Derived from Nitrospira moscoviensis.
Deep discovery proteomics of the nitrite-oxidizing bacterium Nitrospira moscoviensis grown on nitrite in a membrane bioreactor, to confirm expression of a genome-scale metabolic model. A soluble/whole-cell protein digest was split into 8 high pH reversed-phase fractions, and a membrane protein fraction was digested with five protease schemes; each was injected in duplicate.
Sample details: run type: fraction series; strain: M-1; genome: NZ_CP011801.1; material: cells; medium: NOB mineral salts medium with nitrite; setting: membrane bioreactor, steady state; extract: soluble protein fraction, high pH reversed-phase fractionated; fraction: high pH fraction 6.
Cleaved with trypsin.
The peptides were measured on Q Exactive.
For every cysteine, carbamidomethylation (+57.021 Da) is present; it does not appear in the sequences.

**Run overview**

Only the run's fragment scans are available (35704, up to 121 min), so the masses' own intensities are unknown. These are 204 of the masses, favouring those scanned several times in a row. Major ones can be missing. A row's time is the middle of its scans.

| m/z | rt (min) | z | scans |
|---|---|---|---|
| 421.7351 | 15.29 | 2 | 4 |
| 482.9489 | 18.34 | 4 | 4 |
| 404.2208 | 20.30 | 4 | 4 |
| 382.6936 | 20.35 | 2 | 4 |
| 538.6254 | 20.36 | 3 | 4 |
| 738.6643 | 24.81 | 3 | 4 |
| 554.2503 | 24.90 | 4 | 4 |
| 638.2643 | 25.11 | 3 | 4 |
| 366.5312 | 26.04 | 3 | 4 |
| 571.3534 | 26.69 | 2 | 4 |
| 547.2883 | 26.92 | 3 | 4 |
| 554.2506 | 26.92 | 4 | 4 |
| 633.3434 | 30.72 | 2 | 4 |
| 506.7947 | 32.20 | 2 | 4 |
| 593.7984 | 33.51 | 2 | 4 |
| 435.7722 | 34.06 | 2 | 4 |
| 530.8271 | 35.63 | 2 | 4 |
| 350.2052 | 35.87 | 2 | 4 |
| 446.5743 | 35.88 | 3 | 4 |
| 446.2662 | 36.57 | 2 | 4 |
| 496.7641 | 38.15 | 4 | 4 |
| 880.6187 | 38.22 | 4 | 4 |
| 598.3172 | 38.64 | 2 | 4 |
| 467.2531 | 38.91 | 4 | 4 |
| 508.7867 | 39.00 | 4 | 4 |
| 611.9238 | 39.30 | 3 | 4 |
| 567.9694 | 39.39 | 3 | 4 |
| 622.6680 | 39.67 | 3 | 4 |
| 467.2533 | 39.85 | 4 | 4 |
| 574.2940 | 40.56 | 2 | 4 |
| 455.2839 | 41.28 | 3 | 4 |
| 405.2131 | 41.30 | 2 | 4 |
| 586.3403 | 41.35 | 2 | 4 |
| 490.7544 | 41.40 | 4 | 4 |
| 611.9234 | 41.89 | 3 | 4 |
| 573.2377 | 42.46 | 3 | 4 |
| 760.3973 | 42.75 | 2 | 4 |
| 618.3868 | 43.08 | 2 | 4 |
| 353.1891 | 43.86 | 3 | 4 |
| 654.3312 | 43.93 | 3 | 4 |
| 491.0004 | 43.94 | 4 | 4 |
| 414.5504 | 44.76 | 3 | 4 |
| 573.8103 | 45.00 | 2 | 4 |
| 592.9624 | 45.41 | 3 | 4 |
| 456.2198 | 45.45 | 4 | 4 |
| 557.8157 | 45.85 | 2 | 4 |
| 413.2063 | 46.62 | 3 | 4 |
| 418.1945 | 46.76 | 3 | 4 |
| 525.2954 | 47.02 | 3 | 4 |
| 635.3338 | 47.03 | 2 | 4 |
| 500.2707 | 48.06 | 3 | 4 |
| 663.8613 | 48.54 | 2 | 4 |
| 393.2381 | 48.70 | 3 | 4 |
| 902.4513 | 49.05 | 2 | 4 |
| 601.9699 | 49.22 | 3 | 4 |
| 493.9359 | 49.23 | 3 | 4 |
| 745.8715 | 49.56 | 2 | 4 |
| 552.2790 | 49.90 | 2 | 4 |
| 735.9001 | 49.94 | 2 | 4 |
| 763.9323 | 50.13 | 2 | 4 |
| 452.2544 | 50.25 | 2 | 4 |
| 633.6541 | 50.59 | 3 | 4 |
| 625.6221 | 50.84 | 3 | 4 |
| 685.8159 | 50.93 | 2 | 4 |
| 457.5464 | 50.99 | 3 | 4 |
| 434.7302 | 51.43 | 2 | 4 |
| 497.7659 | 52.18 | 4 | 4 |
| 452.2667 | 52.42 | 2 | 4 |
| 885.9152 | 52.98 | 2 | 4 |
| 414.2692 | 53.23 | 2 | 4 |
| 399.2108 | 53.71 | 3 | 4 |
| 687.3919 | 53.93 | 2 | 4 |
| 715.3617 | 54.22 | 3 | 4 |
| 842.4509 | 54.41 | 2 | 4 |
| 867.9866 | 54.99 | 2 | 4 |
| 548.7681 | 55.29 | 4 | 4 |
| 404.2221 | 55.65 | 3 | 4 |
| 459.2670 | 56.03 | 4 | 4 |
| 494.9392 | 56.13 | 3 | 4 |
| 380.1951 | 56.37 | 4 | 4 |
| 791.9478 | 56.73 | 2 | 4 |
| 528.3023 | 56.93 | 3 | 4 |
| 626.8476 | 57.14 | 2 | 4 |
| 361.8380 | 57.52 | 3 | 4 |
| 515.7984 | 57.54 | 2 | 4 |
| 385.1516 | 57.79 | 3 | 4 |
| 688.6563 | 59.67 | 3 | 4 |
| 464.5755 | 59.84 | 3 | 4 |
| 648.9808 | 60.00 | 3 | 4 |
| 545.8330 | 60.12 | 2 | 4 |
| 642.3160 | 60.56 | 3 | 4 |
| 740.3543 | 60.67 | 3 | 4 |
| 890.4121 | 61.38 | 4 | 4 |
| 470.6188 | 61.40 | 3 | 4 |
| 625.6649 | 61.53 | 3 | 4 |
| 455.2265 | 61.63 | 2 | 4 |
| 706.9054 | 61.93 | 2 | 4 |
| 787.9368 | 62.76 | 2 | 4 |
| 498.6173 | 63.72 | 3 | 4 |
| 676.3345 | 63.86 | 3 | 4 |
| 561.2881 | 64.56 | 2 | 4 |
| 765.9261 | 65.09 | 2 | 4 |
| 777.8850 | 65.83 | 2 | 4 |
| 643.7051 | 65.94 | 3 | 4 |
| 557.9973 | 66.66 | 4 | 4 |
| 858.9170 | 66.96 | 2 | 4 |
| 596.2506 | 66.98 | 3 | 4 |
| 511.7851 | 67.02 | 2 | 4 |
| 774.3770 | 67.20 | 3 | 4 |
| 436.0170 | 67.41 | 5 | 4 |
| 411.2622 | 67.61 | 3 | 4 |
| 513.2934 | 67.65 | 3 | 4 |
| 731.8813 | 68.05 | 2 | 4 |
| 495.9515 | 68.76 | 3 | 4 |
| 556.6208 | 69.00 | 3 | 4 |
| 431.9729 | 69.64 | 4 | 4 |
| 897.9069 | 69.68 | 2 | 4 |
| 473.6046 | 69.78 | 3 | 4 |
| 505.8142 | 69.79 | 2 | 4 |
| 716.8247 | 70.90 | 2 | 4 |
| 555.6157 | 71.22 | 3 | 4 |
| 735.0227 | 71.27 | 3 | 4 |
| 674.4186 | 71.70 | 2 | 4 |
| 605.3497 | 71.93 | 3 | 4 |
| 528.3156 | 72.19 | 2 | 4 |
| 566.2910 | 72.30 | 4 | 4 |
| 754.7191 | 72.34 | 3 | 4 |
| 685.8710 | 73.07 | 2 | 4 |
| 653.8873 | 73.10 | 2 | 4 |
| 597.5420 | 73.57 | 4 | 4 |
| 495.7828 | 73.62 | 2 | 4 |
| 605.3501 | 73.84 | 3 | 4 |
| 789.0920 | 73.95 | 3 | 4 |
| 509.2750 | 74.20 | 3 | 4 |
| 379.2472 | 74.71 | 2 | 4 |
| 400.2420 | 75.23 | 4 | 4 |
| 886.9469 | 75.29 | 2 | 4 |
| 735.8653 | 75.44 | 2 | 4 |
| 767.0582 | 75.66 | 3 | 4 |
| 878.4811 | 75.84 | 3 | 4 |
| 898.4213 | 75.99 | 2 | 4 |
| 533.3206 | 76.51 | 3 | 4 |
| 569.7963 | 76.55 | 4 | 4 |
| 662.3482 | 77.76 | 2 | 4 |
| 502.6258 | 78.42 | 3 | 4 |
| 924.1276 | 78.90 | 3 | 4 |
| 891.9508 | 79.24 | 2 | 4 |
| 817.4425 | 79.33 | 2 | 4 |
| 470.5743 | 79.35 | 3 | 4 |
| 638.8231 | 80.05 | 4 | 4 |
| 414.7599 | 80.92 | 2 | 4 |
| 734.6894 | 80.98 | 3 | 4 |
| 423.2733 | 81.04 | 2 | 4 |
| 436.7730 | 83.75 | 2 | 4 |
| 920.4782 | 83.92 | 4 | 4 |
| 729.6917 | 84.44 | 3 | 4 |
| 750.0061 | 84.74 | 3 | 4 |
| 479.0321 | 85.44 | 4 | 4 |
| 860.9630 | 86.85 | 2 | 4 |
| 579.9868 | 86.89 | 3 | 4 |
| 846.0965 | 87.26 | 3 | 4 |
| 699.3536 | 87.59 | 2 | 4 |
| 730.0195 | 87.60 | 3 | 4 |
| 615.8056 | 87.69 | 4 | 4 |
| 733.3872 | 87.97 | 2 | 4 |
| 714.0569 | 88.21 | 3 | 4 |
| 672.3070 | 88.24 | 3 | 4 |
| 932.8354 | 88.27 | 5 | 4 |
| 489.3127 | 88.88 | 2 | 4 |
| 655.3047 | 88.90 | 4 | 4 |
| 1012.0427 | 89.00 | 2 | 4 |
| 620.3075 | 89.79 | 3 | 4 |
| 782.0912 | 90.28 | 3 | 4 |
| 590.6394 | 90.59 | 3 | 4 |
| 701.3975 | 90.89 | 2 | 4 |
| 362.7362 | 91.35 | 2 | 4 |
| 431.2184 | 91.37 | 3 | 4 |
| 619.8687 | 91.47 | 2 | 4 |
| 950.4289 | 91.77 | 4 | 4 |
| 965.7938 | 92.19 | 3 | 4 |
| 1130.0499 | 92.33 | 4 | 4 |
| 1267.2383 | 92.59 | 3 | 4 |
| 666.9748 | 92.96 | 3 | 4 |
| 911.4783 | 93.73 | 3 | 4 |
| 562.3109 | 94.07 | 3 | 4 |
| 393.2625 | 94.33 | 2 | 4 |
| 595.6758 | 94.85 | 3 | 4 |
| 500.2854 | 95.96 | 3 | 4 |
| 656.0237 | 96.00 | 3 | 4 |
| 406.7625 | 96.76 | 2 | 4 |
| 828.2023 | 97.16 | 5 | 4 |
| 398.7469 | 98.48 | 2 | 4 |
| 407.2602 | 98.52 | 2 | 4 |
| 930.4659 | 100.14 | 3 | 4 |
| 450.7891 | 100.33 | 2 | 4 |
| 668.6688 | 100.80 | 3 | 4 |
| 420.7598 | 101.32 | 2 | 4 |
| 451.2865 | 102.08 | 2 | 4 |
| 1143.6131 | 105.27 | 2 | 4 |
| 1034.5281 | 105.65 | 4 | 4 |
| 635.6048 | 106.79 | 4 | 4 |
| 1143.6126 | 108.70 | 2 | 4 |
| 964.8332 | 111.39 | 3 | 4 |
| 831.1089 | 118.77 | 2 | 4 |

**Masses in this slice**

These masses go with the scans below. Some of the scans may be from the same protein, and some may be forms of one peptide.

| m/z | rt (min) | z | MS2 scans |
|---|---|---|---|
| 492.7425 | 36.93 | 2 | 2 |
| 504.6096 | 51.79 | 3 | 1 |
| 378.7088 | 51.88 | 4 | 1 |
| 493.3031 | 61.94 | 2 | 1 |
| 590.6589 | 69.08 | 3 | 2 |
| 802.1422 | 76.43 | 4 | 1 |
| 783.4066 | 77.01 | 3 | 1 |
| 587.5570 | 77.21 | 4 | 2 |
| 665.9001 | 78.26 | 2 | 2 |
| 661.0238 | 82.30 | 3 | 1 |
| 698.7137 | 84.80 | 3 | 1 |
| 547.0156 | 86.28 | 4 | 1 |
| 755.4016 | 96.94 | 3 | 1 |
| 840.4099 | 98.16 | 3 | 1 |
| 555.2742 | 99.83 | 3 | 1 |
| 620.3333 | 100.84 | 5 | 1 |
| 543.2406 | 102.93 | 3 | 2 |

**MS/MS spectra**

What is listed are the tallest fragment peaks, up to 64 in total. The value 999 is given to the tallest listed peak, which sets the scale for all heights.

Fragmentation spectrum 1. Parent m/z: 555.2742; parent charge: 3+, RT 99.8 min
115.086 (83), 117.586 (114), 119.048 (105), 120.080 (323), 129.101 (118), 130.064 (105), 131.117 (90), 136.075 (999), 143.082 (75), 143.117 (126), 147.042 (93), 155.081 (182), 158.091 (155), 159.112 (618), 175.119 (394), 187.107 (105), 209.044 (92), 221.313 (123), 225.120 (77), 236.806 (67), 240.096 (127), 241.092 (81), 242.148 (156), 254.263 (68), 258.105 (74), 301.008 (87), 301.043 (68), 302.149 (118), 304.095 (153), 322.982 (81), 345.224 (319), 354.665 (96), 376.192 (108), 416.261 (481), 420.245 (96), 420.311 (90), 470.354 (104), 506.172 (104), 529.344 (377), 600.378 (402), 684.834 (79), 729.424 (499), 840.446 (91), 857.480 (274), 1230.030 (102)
Assignment: MGDMASTLQEALAGIR
Certainty: 0.99
Other contenders: none
Fragment ions: y1-NH3 = 158.091 | y1 = 175.119 | internal LQ = 242.148 | b3 = 304.095 | y3 = 345.224 | y4 = 416.261 | b5 = 506.172 | y5 = 529.344 | y6 = 600.378 | y7 = 729.424 | y8 = 857.480

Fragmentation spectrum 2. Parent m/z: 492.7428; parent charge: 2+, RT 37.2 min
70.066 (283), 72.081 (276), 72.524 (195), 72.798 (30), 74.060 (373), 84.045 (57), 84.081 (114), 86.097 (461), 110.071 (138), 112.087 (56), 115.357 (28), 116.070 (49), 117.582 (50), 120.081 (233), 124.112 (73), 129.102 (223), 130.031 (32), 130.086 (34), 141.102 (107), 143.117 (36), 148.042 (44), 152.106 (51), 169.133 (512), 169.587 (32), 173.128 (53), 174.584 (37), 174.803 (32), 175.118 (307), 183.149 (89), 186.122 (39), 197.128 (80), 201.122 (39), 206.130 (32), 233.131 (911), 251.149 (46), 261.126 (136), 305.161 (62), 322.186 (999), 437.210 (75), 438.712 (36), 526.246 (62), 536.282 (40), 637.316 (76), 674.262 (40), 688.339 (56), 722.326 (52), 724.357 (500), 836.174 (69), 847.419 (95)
Assignment: M[+15.9949]ISTVDFR
Certainty: 0.99
Other contenders: none
Fragment ions: immonium V = 72.081 | immonium T = 74.060 | immonium L/I = 86.097 | immonium R-NH3 = 112.087 | immonium F = 120.081 | internal IS-CO = 173.128 | y1 = 175.118 | b2-CH4SO = 197.128 | internal IS = 201.122 | a2 = 233.131 | b2 = 261.126 | y2-NH3 = 305.161 | y2 = 322.186 | y3 = 437.210 | y4 = 536.282 | y6 = 724.357

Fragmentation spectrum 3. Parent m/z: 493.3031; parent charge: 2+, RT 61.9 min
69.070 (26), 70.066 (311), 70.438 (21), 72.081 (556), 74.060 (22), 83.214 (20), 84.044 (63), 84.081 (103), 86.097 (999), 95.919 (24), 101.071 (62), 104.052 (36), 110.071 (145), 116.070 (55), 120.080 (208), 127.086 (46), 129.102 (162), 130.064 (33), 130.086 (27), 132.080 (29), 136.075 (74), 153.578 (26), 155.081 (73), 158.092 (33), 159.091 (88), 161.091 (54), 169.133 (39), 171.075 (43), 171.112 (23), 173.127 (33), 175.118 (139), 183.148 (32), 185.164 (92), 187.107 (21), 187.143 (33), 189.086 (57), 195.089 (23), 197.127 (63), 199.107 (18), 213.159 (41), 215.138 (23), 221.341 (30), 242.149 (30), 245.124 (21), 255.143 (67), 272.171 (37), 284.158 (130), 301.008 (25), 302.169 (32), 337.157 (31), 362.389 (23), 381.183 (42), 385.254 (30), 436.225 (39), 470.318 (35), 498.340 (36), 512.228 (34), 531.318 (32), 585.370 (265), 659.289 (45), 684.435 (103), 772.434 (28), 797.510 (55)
Assignment: STLVSLLPR
Certainty: 0.99
Other contenders: none
Fragment ions: immonium P = 70.066 | immonium V = 72.081 | immonium T = 74.060 | immonium L/I = 86.097 | y1-NH3 = 158.092 | a2 = 161.091 | b2-H2O = 171.075 | y1 = 175.118 | internal LV-CO = 185.164 | internal VS = 187.107 | internal TL-CO = 187.143 | b2 = 189.086 | internal TL-H2O = 197.127 | internal LV = 213.159 | internal TL = 215.138 | y2-NH3 = 255.143 | y2 = 272.171 | b3-H2O = 284.158 | b3 = 302.169 | y3 = 385.254 | y4 = 498.340 | y5 = 585.370 | y6 = 684.435 | y7 = 797.510
Likely co-fragmented peptide: HSGVMFVADVAVSR (3+, m/z 492.25): b4 = 381.183 | b5 = 512.228 | y5 = 531.318 | b6 = 659.289

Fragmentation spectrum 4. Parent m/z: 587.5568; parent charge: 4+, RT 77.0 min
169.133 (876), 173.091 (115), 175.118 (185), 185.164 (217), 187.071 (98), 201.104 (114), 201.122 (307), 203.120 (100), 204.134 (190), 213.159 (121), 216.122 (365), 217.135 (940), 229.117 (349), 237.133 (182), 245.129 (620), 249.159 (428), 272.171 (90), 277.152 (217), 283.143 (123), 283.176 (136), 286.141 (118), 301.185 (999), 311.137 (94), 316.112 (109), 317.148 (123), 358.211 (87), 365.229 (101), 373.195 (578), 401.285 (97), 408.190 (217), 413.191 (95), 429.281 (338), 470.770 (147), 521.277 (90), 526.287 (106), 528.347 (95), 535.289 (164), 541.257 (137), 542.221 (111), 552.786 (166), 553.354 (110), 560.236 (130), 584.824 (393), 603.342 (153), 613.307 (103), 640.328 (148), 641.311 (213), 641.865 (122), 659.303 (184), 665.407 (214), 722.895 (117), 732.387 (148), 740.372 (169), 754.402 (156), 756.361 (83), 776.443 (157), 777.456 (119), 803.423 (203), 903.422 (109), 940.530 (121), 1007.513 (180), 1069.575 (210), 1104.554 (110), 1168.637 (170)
Assignment: LMVEGEPFYIVEFQHVKPGK
Certainty: 0.99
Other contenders: none
Fragment ions: y2 = 204.134 | a2 = 217.135 | b2 = 245.129 | y3-H2O = 283.176 | internal VEG = 286.141 | y3 = 301.185 | internal EGE = 316.112 | internal HVK = 365.229 | internal PFY = 408.190 | internal FQH = 413.191 | y4 = 429.281 | y8 2+ = 470.770 | y9-H2O 2+ = 526.287 | y5 = 528.347 | y9 2+ = 535.289 | y10 2+ = 584.824 | b6 = 659.303 | y6 = 665.407 | y12 2+ = 722.895 | b7 = 756.361 | y7-NH3 = 776.443 | b8 = 903.422 | y8 = 940.530 | y9 = 1069.575 | y10 = 1168.637

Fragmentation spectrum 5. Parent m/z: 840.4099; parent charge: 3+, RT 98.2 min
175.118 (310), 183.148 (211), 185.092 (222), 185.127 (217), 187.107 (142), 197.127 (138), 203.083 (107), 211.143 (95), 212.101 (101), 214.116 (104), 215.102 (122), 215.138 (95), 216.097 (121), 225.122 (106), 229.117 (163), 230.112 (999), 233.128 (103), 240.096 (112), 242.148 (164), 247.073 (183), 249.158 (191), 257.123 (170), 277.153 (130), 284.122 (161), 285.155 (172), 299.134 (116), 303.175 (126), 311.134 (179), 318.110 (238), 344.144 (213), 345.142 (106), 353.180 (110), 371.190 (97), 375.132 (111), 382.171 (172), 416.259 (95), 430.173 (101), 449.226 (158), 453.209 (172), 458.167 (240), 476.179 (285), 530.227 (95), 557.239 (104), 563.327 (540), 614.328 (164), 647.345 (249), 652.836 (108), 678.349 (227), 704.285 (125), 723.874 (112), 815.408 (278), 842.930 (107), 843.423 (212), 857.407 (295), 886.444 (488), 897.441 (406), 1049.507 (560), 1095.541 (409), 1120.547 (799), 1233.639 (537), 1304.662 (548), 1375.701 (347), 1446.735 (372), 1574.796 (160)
Assignment: TGAMDVEIQQAAALAYAHDFIQR
Certainty: 0.99
Other contenders: none
Fragment ions: y1 = 175.118 | internal AL = 185.127 | internal DV-CO = 187.107 | internal AM = 203.083 | b3-H2O = 212.101 | internal AAA = 214.116 | internal DV = 215.102 | internal VE = 229.117 | b3 = 230.112 | internal IQ = 242.148 | internal MD = 247.073 | internal QQ = 257.123 | y2 = 303.175 | internal AMD = 318.110 | internal DVE = 344.144 | internal EIQ-H2O = 353.180 | internal EIQ = 371.190 | internal GAMD = 375.132 | y3 = 416.259 | b5-H2O = 458.167 | b5 = 476.179 | b6-H2O = 557.239 | y4 = 563.327 | y11 2+ = 652.836 | y5 = 678.349 | b7 = 704.285 | y13 2+ = 723.874 | y6 = 815.408 | y15-H2O 2+ = 842.930 | y15-NH3 2+ = 843.423 | y7 = 886.444 | y8 = 1049.507 | y9 = 1120.547 | y10 = 1233.639 | y11 = 1304.662 | y12 = 1375.701 | y13 = 1446.735 | y14 = 1574.796

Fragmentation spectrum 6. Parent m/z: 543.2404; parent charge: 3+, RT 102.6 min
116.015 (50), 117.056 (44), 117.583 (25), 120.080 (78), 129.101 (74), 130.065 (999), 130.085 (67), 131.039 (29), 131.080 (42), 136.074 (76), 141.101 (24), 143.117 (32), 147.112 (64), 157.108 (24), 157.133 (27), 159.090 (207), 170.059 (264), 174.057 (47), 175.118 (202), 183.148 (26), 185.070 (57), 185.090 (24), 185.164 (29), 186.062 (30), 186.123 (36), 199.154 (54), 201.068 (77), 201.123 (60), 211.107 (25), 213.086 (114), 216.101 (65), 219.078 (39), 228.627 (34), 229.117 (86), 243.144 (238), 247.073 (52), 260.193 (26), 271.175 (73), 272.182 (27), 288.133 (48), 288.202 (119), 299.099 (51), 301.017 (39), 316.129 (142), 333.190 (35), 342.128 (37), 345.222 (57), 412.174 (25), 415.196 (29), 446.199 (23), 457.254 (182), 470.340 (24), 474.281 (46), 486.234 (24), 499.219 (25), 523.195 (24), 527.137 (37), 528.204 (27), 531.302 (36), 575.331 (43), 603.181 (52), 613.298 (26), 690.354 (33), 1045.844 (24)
Assignment: no confident match

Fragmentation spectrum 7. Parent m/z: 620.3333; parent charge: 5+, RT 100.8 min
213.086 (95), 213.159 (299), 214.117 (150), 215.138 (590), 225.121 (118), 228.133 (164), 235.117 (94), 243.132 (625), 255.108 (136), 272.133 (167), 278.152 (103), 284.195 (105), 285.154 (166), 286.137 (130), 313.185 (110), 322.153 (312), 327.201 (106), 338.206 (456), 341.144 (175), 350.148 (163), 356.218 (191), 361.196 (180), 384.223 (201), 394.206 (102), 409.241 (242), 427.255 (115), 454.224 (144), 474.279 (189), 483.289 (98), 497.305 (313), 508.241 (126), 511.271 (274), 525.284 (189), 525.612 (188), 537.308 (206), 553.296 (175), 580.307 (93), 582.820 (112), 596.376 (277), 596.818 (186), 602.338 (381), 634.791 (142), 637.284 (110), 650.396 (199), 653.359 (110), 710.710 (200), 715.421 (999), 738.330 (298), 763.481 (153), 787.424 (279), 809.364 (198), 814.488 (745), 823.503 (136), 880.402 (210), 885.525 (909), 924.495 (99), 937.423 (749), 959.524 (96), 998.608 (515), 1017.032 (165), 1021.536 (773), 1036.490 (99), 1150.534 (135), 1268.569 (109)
Assignment: DRPPDKLDAAILFAPAGDLVPHALEALDR with an M+1 precursor
Certainty: 0.75
Other contenders: none
Fragment ions: b2-NH3 = 255.108 | b2 = 272.133 | y9 2+ = 511.271 | y15 3+ = 525.284 | b11 2+ = 596.818 | b12 2+ = 653.359 | y7 = 787.424 | y8 = 924.495 | y9 = 1021.536

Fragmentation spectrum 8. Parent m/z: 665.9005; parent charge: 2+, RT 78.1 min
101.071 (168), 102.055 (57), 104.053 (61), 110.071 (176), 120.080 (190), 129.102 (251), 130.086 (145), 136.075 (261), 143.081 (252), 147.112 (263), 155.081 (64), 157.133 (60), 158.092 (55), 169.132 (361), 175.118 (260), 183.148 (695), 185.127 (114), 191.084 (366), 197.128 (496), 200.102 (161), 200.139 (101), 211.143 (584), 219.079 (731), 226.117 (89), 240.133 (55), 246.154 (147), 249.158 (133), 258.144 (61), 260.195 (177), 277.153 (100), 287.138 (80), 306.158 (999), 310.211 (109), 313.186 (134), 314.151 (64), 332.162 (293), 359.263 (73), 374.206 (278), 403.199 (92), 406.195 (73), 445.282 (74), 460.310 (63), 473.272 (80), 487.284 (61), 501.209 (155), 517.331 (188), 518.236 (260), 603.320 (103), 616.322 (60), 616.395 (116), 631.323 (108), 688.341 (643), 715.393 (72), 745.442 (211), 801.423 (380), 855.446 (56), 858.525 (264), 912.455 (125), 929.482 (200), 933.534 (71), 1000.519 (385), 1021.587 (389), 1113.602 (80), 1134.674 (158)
Assignment: VPLYLEVGTVIK
Certainty: 0.99
Other contenders: none
Fragment ions: immonium E = 102.055 | y1-H2O = 129.102 | y1-NH3 = 130.086 | immonium Y = 136.075 | y1 = 147.112 | a2 = 169.132 | b2 = 197.128 | internal VGT-H2O = 240.133 | internal VGT = 258.144 | y2 = 260.195 | b3 = 310.211 | y3 = 359.263 | internal PLY = 374.206 | internal YLE = 406.195 | a4 = 445.282 | y4 = 460.310 | b4 = 473.272 | y5 = 517.331 | y6 = 616.395 | b6 = 715.393 | y7 = 745.442 | y8 = 858.525 | y9 = 1021.587 | y10 = 1134.674
Likely co-fragmented peptide: SMIAQLGLPDMR (2+, m/z 666.34): y1 = 175.118 | b2 = 219.079 | y2 = 306.158 | b3 = 332.162 | b4 = 403.199 | y4 = 518.236 | y5 = 631.323 | y6 = 688.341 | y7 = 801.423 | y8 = 929.482 | y9 = 1000.519 | y10 = 1113.602

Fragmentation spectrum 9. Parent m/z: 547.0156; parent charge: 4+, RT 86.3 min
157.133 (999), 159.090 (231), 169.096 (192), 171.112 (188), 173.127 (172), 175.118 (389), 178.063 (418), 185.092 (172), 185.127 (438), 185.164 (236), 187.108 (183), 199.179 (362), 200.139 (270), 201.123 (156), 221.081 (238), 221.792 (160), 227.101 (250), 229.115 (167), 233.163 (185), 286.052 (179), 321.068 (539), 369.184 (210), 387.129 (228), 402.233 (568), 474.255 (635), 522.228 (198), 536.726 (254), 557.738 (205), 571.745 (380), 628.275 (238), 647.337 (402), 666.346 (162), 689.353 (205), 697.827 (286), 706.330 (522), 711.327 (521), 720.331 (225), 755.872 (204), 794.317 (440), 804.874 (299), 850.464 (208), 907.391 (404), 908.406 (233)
Assignment: unidentified

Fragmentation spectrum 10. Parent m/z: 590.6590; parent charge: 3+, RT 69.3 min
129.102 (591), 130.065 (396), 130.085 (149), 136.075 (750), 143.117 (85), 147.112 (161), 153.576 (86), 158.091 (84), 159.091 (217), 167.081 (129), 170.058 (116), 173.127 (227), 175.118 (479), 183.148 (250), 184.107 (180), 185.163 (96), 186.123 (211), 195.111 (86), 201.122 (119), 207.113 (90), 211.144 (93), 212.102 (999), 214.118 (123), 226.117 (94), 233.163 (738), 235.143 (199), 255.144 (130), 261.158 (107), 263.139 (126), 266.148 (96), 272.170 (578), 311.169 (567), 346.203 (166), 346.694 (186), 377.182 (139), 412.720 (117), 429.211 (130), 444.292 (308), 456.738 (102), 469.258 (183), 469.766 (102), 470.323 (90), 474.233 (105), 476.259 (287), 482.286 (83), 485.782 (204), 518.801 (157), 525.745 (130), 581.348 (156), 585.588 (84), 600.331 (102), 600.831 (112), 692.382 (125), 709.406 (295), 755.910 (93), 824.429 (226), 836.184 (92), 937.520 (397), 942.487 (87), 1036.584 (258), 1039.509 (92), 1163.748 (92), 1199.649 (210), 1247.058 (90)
Assignment: FIPNVYVIDQHGVIR
Certainty: 0.99
Other contenders: none
Fragment ions: immonium Y = 136.075 | y1-NH3 = 158.091 | y1 = 175.118 | a2 = 233.163 | b2 = 261.158 | internal PNV = 311.169 | y6-NH3 2+ = 346.694 | internal NVY = 377.182 | y7 2+ = 412.720 | y4 = 444.292 | y8 2+ = 469.258 | internal PNVY = 474.233 | y9 2+ = 518.801 | y5 = 581.348 | y10 2+ = 600.331 | y10 2+ iso1 = 600.831 | y6-NH3 = 692.382 | y6 = 709.406 | y7 = 824.429 | y8 = 937.520 | y9 = 1036.584 | y10 = 1199.649

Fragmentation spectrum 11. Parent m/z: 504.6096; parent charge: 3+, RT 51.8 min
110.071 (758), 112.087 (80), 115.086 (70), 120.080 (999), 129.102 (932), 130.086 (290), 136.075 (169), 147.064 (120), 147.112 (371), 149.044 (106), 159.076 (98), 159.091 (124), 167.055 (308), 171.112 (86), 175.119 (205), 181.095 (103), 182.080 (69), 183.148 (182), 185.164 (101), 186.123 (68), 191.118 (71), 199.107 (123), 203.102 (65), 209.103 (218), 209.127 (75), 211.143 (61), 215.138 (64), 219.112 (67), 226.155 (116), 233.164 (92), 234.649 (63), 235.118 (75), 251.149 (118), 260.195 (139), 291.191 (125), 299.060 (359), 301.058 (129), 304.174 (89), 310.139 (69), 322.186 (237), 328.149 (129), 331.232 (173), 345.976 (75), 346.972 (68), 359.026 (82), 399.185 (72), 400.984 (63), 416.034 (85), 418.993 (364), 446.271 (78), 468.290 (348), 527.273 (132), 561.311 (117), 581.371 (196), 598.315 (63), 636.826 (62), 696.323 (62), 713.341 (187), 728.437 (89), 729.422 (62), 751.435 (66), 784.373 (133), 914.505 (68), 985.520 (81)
Assignment: KPTEAADAFLHALK
Certainty: 0.99
Other contenders: none
Fragment ions: immonium H = 110.071 | immonium F = 120.080 | y1-H2O = 129.102 | y1-NH3 = 130.086 | y1 = 147.112 | internal PT-CO = 171.112 | internal PT-H2O = 181.095 | internal AF-CO = 191.118 | internal PT = 199.107 | internal HA = 209.103 | b2-NH3 = 209.127 | internal AF = 219.112 | b2 = 226.155 | y4 2+ = 234.649 | internal LH = 251.149 | y2 = 260.195 | y5 2+ = 291.191 | internal PTE-H2O = 310.139 | internal LHA = 322.186 | internal PTE = 328.149 | y3 = 331.232 | internal PTEA = 399.185 | y4 = 468.290 | b5 = 527.273 | y5 = 581.371 | b6 = 598.315 | b7-NH3 = 696.323 | b7 = 713.341 | y6 = 728.437 | b8 = 784.373 | y8 = 914.505

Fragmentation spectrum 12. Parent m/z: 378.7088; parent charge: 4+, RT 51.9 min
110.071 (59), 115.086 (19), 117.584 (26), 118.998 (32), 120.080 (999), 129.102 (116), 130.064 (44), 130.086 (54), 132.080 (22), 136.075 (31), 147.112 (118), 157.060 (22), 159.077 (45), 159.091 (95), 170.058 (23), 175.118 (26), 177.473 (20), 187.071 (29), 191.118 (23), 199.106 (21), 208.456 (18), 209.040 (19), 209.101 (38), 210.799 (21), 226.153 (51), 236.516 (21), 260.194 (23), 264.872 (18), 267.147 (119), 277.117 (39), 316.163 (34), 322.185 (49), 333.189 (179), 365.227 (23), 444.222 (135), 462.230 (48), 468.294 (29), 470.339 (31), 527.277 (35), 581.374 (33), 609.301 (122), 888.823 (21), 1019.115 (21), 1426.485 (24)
The same neutral mass as scan 11, at another charge and at about the same time. Recurring here: scan 11's b2, b5, y1, y2, y4 and y5.
Assignment: KPTEAADAFLHALK
Certainty: 0.90
Other contenders: none
Fragment ions: immonium H = 110.071 | immonium F = 120.080 | y1-H2O = 129.102 | y1-NH3 = 130.086 | y1 = 147.112 | internal AD-CO = 159.077 | internal AD = 187.071 | internal PT = 199.106 | internal HA = 209.101 | b2 = 226.153 | y2 = 260.194 | internal LHA = 322.185 | y4 = 468.294 | b5 = 527.277 | y5 = 581.374

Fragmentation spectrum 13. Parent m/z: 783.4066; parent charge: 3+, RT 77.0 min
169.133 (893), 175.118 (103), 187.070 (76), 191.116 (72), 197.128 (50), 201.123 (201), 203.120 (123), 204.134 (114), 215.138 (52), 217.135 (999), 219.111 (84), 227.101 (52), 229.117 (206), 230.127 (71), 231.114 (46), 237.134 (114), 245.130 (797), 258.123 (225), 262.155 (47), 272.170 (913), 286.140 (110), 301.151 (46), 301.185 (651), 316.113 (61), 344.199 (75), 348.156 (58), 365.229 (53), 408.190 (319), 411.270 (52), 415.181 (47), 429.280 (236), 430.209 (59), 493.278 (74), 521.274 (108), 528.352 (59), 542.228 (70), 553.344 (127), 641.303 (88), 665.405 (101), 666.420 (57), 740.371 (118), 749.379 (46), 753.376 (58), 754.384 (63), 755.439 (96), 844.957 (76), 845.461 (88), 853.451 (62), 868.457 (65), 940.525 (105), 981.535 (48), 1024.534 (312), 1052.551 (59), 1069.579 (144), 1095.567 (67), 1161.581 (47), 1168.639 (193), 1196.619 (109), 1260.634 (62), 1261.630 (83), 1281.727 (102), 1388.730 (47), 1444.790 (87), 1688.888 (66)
Assignment: LMVEGEPFYIVEFQHVKPGK with an M+1 precursor
Certainty: 0.99
Other contenders: none
Fragment ions: internal EG = 187.070 | internal VE-CO = 201.123 | internal MV-CO = 203.120 | y2 = 204.134 | a2 = 217.135 | internal EP = 227.101 | internal VE = 229.117 | internal MV = 231.114 | internal HV = 237.134 | b2 = 245.130 | internal VEG = 286.140 | y3 = 301.185 | internal EGE = 316.113 | b3 = 344.199 | internal HVK = 365.229 | internal PFY = 408.190 | y4-H2O = 411.270 | internal VEGE = 415.181 | y4 = 429.280 | internal PFYI = 521.274 | y5 = 528.352 | y6 = 665.405 | internal PFYIVE = 749.379 | y14 2+ = 844.957 | y14 2+ iso1 = 845.461 | y8 = 940.525 | y9-NH3 = 1052.551 | y9 = 1069.579 | y10 = 1168.639 | b11-H2O = 1260.634 | b11-H2O iso1 = 1261.630 | y11 = 1281.727 | y12 = 1444.790 | y14 = 1688.888

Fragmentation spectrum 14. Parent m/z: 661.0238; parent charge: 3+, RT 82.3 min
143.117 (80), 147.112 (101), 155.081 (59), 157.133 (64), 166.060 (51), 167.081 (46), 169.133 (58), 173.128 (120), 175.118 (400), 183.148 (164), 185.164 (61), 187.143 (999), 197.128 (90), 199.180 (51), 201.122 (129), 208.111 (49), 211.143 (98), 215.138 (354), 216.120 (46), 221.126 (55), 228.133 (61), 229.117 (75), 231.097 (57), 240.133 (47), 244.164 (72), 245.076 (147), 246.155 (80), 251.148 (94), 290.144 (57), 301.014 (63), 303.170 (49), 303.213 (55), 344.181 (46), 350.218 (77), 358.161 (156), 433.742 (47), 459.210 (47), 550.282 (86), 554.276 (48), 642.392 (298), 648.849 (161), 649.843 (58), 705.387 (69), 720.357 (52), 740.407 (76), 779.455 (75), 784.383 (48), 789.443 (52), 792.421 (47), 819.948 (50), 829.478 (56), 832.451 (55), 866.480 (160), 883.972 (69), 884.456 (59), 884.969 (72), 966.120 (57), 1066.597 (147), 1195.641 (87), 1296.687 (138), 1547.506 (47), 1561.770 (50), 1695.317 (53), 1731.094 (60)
Assignment: TLEDLITESLSHPELKR
Certainty: 0.99
Other contenders: none
Fragment ions: internal SL-CO = 173.128 | y1 = 175.118 | a2 = 187.143 | b2-H2O = 197.128 | internal SL = 201.122 | b2 = 215.138 | internal DL = 229.117 | internal TE = 231.097 | internal ED = 245.076 | y2 = 303.213 | b3 = 344.181 | internal LED = 358.161 | y7 2+ = 433.742 | b4 = 459.210 | b5-H2O = 554.276 | y5 = 642.392 | y11 2+ = 648.849 | y12 2+ = 705.387 | y6 = 779.455 | y7 = 866.480 | y15 2+ = 883.972 | y9 = 1066.597 | y10 = 1195.641 | y11 = 1296.687

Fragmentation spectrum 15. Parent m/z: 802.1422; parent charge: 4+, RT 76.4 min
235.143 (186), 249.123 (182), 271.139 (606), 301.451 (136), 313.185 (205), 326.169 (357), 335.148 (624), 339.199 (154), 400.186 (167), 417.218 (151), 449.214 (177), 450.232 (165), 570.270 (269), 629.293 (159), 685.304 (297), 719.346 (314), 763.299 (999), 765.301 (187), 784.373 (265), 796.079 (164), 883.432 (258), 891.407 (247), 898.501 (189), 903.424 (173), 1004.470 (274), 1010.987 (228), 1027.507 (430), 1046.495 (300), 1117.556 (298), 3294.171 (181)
Assignment: AQALQAEACGLAPHVDMNPILLKPESDCR with an M+1 precursor
Certainty: 0.85
Other contenders: none
Fragment ions: b3 = 271.139 | internal QAL = 313.185 | y2 = 335.148 | internal GLAP = 339.199 | internal PHVD = 449.214 | y6 = 763.299 | y7 = 891.407 | y8 = 1004.470 | y17 2+ = 1010.987 | y18 2+ = 1046.495 | y9 = 1117.556

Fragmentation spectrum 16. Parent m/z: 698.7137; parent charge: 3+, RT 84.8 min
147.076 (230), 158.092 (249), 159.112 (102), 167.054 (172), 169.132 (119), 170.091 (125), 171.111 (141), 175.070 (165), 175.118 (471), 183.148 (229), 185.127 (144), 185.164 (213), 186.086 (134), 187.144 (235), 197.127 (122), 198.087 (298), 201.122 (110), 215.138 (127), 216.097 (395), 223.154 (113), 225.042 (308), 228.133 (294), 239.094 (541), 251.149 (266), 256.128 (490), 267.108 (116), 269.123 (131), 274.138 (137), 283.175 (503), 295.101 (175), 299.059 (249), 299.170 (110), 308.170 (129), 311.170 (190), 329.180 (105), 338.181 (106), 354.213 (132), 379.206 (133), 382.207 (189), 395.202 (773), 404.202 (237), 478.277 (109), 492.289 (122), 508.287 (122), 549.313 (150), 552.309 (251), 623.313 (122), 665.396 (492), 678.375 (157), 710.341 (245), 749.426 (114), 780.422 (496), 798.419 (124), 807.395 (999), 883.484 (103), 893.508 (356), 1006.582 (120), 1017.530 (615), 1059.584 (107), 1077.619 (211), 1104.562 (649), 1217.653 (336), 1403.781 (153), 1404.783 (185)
Assignment: GGTLAVAGIHLSPIPSLDYGR
Certainty: 0.98
Other contenders: none
Fragment ions: y1-NH3 = 158.092 | internal AV = 171.111 | y1 = 175.118 | internal LA = 185.127 | internal TL-CO = 187.144 | internal TL-H2O = 197.127 | b3-H2O = 198.087 | internal LS = 201.122 | internal TL = 215.138 | b3 = 216.097 | internal IH-CO = 223.154 | internal VAG = 228.133 | internal IH = 251.149 | internal AVAG = 299.170 | internal GIH = 308.170 | b4-H2O = 311.170 | b4 = 329.180 | internal HLS = 338.181 | internal AGIH = 379.206 | b5-H2O = 382.207 | y3 = 395.202 | y7 2+ = 404.202 | b7-H2O = 552.309 | y5 = 623.313 | y6 = 710.341 | y15 2+ = 798.419 | y7 = 807.395 | y17 2+ = 883.484 | y9 = 1017.530 | b12-H2O = 1059.584 | y10 = 1104.562 | y11 = 1217.653

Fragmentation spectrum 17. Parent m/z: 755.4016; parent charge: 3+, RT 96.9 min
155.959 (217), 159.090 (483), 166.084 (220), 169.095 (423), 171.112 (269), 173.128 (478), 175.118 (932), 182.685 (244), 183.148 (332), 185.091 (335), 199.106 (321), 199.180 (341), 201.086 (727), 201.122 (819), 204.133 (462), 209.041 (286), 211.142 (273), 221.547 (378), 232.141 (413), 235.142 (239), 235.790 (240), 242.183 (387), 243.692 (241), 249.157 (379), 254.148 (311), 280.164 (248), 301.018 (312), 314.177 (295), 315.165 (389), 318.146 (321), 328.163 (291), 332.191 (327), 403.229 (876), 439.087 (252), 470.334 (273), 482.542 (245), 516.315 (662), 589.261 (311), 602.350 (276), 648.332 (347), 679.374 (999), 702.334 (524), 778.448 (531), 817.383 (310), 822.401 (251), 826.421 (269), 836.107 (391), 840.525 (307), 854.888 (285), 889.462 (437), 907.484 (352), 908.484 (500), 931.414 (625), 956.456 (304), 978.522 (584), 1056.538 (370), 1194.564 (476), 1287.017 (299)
Assignment: LKPGYAEALNDLAEVYLAQGK with an M+1 precursor
Certainty: 0.98
Other contenders: none
Fragment ions: y2 = 204.133 | b2 = 242.183 | b5 2+ = 280.164 | y3-NH3 = 315.165 | internal PGY = 318.146 | y3 = 332.191 | y4 = 403.229 | y5 = 516.315 | internal PGYAEA = 589.261 | y6 = 679.374 | y7 = 778.448 | y8 = 907.484 | y8 iso1 = 908.484 | y9 = 978.522

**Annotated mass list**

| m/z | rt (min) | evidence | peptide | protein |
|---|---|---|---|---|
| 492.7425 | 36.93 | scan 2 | M[+15.9949]ISTVDFR | efp |
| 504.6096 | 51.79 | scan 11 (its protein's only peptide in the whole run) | KPTEAADAFLHALK | Uncharacterized protein (A0A0K2G7P9) (rests on one peptide) |
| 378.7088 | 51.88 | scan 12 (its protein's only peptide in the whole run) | KPTEAADAFLHALK | Uncharacterized protein (A0A0K2G7P9) (rests on one peptide) |
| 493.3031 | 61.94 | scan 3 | STLVSLLPR | msbA |
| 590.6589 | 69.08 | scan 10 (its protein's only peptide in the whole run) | FIPNVYVIDQHGVIR | Putative Thiol:disulfide interchange protein DsbE (A0A0K2G9X7) (rests on one peptide) |
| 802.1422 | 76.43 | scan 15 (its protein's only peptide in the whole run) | AQALQAEACGLAPHVDMNPILLKPESDCR with an M+1 precursor | cobQ (rests on one peptide) |
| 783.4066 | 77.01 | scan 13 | LMVEGEPFYIVEFQHVKPGK with an M+1 precursor | efp |
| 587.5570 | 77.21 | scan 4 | LMVEGEPFYIVEFQHVKPGK | efp |
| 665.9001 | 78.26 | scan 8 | VPLYLEVGTVIK | efp |
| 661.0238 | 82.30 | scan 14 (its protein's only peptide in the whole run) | TLEDLITESLSHPELKR | Putative Outer membrane protein TolC (A0A0K2GBF3) (rests on one peptide) |
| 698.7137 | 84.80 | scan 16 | GGTLAVAGIHLSPIPSLDYGR | adh |
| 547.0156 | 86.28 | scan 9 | unknown | - |
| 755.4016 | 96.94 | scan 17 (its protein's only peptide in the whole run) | LKPGYAEALNDLAEVYLAQGK with an M+1 precursor | Uncharacterized protein (A0A0K2G7P9) (rests on one peptide) |
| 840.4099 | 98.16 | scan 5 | TGAMDVEIQQAAALAYAHDFIQR | msbA |
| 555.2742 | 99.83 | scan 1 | MGDMASTLQEALAGIR | msbA |
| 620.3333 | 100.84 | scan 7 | DRPPDKLDAAILFAPAGDLVPHALEALDR with an M+1 precursor (uncertain) | adh, if the peptide is right |
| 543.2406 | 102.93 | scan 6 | unknown | - |

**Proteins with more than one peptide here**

- Scans 1, 3 and 5: 3 peptides of Lipid A export ATP-binding/permease protein MsbA (msbA, A0A0K2GGG4). These scans cover residues 194-209, 379-387 and 438-460 of its 581 residues.
- Scans 2, 4, 8 and 13: 3 peptides of Elongation factor P (efp, A0A0K2GC09). These scans cover residues 1-8, 13-32 and 162-173 of its 186 residues.
- Scans 11, 12 and 17: 2 peptides of Uncharacterized protein (NITMOv2_0555, A0A0K2G7P9). These scans cover residues 84-118 of its 353 residues.